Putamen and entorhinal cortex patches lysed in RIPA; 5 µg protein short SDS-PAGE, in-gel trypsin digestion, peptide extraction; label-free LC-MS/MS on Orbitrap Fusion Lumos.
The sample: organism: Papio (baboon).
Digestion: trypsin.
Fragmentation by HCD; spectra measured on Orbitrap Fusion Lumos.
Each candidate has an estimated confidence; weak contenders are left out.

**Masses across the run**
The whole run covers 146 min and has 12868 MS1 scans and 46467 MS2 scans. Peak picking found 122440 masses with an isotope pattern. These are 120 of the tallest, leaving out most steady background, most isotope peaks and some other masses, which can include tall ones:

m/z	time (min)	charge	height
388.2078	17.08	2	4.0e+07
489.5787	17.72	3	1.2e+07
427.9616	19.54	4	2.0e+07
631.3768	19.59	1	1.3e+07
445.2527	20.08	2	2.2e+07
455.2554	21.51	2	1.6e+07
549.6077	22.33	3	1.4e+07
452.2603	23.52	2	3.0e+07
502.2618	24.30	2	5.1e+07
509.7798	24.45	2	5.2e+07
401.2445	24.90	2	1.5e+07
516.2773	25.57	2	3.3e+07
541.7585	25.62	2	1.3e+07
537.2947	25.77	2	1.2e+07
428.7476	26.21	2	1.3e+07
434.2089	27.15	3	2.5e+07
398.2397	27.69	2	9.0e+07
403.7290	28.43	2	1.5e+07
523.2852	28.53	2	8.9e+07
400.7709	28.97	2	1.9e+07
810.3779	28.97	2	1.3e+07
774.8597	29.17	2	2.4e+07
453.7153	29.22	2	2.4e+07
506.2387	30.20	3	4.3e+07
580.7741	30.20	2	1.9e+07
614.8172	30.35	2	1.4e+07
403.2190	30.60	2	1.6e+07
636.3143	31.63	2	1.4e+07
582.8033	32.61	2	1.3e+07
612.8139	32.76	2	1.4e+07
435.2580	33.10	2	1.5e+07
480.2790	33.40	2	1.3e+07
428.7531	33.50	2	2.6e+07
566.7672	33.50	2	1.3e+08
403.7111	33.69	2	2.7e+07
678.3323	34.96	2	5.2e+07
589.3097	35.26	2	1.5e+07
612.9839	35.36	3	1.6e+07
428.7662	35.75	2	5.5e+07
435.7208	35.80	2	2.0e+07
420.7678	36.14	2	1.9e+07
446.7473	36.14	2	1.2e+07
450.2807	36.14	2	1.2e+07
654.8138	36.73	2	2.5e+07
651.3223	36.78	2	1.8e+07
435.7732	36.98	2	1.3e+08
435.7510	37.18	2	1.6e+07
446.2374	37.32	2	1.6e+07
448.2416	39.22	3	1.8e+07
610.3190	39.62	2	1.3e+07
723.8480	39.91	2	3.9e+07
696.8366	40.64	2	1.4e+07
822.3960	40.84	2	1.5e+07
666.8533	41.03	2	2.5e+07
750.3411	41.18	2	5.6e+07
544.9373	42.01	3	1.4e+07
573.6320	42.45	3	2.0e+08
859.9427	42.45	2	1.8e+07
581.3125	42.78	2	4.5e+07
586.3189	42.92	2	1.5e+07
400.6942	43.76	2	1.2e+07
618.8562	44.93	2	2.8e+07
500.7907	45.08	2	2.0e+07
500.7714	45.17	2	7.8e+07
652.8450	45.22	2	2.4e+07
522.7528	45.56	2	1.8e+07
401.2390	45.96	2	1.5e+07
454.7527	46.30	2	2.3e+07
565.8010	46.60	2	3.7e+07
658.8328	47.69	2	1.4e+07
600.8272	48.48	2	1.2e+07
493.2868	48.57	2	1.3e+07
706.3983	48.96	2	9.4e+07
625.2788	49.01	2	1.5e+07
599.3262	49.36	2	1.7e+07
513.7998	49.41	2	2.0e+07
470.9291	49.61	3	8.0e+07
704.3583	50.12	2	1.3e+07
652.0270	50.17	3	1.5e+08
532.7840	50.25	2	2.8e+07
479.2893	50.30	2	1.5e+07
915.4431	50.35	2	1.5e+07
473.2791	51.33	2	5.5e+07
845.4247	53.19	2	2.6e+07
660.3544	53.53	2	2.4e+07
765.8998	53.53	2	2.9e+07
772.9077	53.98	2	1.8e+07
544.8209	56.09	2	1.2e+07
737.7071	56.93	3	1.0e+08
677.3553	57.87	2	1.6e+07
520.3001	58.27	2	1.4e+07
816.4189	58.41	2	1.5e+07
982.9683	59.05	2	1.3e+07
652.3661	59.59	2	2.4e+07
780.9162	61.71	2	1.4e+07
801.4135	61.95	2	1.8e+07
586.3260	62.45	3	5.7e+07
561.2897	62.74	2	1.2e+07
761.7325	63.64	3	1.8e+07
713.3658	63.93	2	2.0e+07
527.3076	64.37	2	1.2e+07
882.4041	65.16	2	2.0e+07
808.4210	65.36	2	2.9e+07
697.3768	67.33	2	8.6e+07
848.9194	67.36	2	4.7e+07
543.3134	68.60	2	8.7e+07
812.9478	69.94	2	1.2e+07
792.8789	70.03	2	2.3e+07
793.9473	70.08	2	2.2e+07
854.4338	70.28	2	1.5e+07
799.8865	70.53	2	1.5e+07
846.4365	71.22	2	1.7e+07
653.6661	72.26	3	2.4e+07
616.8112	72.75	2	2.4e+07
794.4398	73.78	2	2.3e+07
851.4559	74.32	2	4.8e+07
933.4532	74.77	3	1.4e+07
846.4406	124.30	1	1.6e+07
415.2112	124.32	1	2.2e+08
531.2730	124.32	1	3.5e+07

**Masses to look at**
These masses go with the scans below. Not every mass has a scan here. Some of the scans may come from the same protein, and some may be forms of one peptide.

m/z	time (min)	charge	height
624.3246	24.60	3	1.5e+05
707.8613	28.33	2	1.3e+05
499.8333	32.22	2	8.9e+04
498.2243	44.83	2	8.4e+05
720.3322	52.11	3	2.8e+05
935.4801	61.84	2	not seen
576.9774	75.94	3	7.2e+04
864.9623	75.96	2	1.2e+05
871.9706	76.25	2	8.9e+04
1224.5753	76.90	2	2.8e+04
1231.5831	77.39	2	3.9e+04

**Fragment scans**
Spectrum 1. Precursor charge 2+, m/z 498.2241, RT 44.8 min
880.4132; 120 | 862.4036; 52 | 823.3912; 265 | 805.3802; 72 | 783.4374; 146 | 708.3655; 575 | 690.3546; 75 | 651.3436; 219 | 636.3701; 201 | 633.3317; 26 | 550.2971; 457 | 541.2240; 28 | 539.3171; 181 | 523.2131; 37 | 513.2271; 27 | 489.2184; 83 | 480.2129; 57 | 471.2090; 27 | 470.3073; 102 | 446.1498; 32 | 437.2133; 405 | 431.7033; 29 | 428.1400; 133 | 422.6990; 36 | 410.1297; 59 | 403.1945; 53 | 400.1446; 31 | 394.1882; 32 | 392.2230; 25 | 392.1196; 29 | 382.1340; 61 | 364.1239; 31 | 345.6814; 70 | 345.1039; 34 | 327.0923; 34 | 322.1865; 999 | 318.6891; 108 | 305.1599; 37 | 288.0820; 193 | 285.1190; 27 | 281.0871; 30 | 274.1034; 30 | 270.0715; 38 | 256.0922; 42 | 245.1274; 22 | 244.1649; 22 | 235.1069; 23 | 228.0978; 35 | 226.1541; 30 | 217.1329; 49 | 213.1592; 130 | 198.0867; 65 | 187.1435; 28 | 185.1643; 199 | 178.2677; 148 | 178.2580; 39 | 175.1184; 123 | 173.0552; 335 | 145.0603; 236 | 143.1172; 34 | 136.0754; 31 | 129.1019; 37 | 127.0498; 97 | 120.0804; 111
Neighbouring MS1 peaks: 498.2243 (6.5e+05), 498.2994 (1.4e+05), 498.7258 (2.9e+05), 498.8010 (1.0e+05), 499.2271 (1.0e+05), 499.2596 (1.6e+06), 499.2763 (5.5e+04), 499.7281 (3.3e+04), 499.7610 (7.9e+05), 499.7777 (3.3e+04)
Possible sequences:
1) N(deam)GDGTIDFR [almost certain, 99%]
Explained peaks: 120.0804: F immonium, 145.0603: a2+, 173.0552: b2+, 175.1184: y1+, 256.0922: DGT-H2O internal, 270.0715: b3-H2O+, 274.1034: DGT internal, 288.0820: b3+, 305.1599: y2-NH3+, 322.1865: y2+, 327.0923: b4-H2O+, 345.1039: b4+, 345.6814: y6-H2O++, 403.1945: y7-H2O++, 428.1400: b5-H2O+, 431.7033: y8-H2O++, 437.2133: y3+, 446.1498: b5+, 489.2184: precursor-H2O++, 541.2240: b6-H2O+, 550.2971: y4+, 633.3317: y5-H2O+, 651.3436: y5+, 690.3546: y6-H2O+, 708.3655: y6+, 805.3802: y7-H2O+, 823.3912: y7+, 862.4036: y8-H2O+, 880.4132: y8+

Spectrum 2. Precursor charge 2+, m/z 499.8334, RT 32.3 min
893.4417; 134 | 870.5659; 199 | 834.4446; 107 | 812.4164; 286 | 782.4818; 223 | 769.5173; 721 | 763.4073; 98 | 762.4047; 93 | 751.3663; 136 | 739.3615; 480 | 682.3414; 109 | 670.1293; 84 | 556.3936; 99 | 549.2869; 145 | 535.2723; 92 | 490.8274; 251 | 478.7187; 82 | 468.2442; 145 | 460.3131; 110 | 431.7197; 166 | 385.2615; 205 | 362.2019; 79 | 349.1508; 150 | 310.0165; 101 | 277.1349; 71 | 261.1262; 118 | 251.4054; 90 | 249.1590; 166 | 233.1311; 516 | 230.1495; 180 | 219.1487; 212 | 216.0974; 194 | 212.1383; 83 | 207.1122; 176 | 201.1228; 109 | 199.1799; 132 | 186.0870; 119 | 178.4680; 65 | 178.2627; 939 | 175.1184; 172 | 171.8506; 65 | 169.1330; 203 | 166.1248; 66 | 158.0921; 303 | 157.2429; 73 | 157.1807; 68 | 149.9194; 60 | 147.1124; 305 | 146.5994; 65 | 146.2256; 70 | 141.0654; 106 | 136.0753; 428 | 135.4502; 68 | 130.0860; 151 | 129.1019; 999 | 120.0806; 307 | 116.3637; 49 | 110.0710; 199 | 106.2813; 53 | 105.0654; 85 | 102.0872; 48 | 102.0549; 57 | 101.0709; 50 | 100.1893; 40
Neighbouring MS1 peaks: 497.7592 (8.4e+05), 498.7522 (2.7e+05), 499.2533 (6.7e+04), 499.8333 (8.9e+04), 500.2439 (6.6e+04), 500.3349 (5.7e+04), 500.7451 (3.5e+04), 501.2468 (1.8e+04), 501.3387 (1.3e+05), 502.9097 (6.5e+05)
Possible sequences:
1) KTPVIVTLK [almost certain, 99%]
Explained peaks: 129.1019: y1-H2O+, 130.0860: y1-NH3+, 147.1124: y1+, 212.1383: b2-H2O+, 230.1495: b2+, 385.2615: y7++, 460.3131: y4+, 490.8274: precursor-H2O++, 769.5173: y7+, 870.5659: y8+

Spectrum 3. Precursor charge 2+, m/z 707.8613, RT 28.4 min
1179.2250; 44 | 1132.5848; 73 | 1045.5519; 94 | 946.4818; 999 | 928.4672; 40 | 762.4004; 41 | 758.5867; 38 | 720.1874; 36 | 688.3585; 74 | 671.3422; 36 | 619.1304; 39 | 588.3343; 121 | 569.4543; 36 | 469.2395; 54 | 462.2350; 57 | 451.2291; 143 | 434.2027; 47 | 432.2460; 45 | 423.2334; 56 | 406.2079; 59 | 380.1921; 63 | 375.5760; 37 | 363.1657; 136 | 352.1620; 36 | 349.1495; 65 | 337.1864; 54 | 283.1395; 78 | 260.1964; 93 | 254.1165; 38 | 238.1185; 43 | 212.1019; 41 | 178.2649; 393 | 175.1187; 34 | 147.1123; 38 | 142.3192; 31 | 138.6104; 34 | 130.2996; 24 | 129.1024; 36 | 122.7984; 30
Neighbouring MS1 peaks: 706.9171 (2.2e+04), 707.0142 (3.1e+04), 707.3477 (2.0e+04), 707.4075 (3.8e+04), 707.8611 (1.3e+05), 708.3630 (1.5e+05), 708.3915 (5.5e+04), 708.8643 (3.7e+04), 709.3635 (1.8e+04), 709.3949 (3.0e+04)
Possible sequences:
1) GGPASVPSSSPGTSVK [highly likely, 90%]
Explained peaks: 129.1024: y1-H2O+, 147.1123: y1+, 212.1019: b3+, 283.1395: b4+, 352.1620: b5-H2O+, 451.2291: b6-H2O+, 469.2395: b6+, 588.3343: y6+, 762.4004: y8+, 928.4672: y10-H2O+, 946.4818: y10+, 1045.5519: y11+, 1132.5848: y12+

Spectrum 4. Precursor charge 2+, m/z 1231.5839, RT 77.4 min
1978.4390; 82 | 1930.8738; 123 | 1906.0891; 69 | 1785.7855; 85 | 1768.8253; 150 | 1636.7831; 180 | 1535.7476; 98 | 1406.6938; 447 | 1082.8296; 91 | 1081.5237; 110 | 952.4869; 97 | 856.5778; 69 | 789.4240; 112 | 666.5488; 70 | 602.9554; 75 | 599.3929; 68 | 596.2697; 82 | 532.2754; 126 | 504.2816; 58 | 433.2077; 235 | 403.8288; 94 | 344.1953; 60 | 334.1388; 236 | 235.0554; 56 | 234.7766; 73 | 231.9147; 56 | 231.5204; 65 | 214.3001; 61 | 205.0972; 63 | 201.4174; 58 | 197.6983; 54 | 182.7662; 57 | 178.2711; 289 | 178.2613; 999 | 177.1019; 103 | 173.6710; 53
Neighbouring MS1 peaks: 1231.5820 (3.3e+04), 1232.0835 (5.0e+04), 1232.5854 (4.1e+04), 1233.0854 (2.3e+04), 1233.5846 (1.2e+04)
Possible sequences:
1) GFEVVYMTEPIDEYC(pam)VQQLK [more likely than not, 70%]
Explained peaks: 177.1019: a2+, 205.0972: b2+, 334.1388: b3+, 433.2077: b4+, 504.2816: a5+, 532.2754: b5+, 789.4240: y6+, 952.4869: y7+, 1081.5237: y8+, 1406.6938: y11+, 1535.7476: y12+, 1636.7831: y13+, 1930.8738: y15+

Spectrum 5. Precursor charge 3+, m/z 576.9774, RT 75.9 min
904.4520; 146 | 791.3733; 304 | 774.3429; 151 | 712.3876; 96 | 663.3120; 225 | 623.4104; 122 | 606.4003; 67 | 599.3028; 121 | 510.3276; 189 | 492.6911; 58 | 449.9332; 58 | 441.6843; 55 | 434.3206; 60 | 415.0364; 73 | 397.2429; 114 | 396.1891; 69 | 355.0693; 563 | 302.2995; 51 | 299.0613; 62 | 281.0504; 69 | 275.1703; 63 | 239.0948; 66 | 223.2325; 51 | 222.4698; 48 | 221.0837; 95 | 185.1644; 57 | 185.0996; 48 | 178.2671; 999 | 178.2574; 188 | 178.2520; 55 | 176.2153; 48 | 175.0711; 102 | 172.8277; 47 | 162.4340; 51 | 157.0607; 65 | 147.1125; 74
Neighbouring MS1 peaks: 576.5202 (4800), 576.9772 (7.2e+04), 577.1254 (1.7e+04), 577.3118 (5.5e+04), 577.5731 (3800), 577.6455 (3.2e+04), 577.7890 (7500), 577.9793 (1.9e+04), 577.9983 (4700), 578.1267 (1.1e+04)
Possible sequences:
1) SDPSIVLLLQC(cam)DIQK [almost certain, 99%]
Explained peaks: 147.1125: y1+, 175.0711: a2+, 275.1703: y2+, 396.1891: y6++, 397.2429: PSIV internal, 510.3276: PSIVL internal, 599.3028: b6+, 623.4104: PSIVLL internal, 663.3120: y5+, 712.3876: b7+, 774.3429: y6-NH3+, 791.3733: y6+, 904.4520: y7+

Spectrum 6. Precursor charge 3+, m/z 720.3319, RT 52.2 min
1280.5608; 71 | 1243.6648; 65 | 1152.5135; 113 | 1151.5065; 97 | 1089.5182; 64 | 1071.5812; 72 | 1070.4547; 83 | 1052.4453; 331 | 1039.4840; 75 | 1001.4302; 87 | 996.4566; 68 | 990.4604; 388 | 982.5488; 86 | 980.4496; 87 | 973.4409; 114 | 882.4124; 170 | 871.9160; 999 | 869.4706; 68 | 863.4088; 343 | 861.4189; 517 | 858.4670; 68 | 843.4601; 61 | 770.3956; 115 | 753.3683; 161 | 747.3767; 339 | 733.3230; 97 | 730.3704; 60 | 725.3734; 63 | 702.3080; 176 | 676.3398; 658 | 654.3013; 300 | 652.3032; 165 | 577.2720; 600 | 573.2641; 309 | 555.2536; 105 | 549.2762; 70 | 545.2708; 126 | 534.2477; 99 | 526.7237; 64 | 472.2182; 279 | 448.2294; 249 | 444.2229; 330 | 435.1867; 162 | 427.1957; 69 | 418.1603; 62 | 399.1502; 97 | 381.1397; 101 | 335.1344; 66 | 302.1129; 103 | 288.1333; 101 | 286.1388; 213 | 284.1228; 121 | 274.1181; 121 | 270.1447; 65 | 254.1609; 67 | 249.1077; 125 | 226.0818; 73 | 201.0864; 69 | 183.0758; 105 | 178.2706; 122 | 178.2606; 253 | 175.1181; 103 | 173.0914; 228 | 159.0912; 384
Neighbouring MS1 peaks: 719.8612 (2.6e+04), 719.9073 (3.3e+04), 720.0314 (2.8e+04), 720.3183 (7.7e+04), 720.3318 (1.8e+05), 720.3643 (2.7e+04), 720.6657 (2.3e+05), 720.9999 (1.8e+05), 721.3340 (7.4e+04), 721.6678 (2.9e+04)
Possible sequences:
1) EATDPRPC(cam)E(me)VENAVESWR [more likely than not, 80%]
2) EATDPR(me)PC(cam)EVENAVESWR [less likely, 10%]
Explained peaks (best match): 159.0912: W immonium, 173.0914: a2+, 175.1181: y1+, 183.0758: b2-H2O+, 201.0864: b2+, 254.1609: PR internal, 274.1181: SW internal, 284.1228: b3-H2O+, 399.1502: b4-H2O+, 448.2294: y3+, 526.7237: b9-H2O++, 545.2708: y9++, 577.2720: y4+, 652.3032: b6-H2O+, 654.3013: PRPC(cam)E(me) internal, 676.3398: y5+, 733.3230: b13-H2O++, 747.3767: y6+, 753.3683: PRPC(cam)E(me)V internal, 861.4189: y7+, 863.4088: y14-NH3++, 871.9160: y14++, 973.4409: y8-NH3+, 990.4604: y8+, 1052.4453: b9-H2O+, 1070.4547: b9+, 1151.5065: b10-H2O+, 1152.5135: b10-H2O+ iso1, 1280.5608: b11-H2O+

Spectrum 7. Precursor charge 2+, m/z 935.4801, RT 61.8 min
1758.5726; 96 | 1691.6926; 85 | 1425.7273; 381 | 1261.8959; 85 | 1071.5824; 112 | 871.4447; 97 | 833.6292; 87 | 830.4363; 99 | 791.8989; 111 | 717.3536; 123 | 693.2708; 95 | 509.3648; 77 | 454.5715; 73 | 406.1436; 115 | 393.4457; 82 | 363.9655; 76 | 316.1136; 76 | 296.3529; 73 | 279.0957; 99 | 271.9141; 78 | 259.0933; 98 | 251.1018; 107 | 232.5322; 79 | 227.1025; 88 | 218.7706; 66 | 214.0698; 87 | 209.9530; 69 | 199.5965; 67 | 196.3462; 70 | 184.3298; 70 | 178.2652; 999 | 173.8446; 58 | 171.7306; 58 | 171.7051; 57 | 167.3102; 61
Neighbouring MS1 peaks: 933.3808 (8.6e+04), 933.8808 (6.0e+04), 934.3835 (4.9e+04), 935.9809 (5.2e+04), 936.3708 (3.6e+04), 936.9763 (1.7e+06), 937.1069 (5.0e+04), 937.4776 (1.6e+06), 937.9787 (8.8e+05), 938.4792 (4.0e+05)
Possible sequences:
1) ETITPEQLQIAEDNLR [highly likely, 90%]
Explained peaks: 717.3536: y6+, 830.4363: y7+, 1071.5824: y9+, 1425.7273: y12+

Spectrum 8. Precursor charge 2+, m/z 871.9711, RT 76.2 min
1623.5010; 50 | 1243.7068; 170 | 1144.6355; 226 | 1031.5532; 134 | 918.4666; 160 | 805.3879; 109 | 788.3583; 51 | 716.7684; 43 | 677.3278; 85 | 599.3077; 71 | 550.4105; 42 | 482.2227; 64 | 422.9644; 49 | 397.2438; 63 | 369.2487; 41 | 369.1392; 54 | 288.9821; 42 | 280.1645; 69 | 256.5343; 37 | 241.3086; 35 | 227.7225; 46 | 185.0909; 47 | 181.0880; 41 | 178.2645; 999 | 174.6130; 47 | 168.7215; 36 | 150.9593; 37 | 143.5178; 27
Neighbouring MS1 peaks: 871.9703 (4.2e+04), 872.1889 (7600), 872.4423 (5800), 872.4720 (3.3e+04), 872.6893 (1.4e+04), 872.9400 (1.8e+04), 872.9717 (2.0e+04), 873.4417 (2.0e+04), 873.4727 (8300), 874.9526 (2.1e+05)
Possible sequences: not identified

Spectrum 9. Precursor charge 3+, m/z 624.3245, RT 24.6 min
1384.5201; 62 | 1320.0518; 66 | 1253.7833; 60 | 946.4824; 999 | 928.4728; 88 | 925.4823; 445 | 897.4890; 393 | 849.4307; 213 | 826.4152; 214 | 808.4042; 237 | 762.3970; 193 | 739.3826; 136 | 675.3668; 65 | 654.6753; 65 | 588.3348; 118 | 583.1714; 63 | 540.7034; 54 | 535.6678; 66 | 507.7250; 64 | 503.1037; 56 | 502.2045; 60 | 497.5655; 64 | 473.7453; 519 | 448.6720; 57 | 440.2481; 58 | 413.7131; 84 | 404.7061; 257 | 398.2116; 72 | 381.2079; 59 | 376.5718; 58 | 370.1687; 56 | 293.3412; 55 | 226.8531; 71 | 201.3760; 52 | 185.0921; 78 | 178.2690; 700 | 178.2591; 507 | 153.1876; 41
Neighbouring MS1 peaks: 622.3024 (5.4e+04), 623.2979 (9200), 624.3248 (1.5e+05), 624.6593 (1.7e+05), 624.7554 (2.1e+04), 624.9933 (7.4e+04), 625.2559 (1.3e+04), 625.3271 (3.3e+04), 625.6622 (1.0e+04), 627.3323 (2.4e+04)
Possible sequences:
1) TQGR(me)GGPASVPSSSPGTSVK [less likely, 35%]
Explained peaks: 185.0921: PS internal, 404.7061: b9-H2O++, 413.7131: b9++, 473.7453: y10++, 588.3348: y6+, 675.3668: y7+, 739.3826: b8+, 762.3970: y8+, 808.4042: b9-H2O+, 826.4152: b9+, 849.4307: y9+, 897.4890: a10+, 925.4823: b10+, 928.4728: y10-H2O+, 946.4824: y10+

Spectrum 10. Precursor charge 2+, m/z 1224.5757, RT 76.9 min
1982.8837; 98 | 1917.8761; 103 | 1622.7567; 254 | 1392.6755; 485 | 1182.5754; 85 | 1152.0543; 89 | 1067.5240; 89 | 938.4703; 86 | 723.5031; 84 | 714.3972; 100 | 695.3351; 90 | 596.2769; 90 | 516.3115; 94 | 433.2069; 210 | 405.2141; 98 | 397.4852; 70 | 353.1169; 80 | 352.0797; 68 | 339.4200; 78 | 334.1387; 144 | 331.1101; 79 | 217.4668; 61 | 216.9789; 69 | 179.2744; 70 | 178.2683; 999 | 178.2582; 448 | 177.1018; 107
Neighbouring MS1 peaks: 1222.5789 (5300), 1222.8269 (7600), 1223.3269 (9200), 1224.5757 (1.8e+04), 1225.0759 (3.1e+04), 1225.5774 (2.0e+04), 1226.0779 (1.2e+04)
Possible sequences:
1) GFEVVYMTEPIDEYC(cam)VQQLK [highly likely, 90%]
Explained peaks: 177.1018: a2+, 334.1387: b3+, 405.2141: a4+, 433.2069: b4+, 516.3115: y4+, 695.3351: b6+, 938.4703: y7+, 1067.5240: y8+, 1392.6755: y11+, 1622.7567: y13+

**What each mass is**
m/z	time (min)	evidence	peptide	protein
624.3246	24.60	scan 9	TQGR(me)GGPASVPSSSPGTSVK (only a guess)	DYNC1LI2, if the peptide is right
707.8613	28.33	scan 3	GGPASVPSSSPGTSVK	DYNC1LI2
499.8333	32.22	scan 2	KTPVIVTLK	HYOU1
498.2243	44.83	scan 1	N(deam)GDGTIDFR	Visinin-like protein 1 (A0A096N8T0)
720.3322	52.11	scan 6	EATDPRPC(cam)E(me)VENAVESWR (site uncertain)	CAPZA2
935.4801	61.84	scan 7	ETITPEQLQIAEDNLR	SLC44A1
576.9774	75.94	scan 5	SDPSIVLLLQC(cam)DIQK	Visinin-like protein 1 (A0A096N8T0)
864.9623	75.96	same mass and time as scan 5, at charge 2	SDPSIVLLLQC(cam)DIQK	Visinin-like protein 1 (A0A096N8T0)
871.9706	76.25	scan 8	unknown	-
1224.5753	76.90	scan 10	GFEVVYMTEPIDEYC(cam)VQQLK	HSP90AB1
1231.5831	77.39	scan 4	GFEVVYMTEPIDEYC(pam)VQQLK (uncertain)	HSP90AB1, if the peptide is right

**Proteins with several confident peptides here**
- Scans 1 and 5: 2 peptides of Visinin-like protein 1 (A0A096N8T0, Papio anubis). These scans cover residues 147-155 and 249-263 of its 263 residues.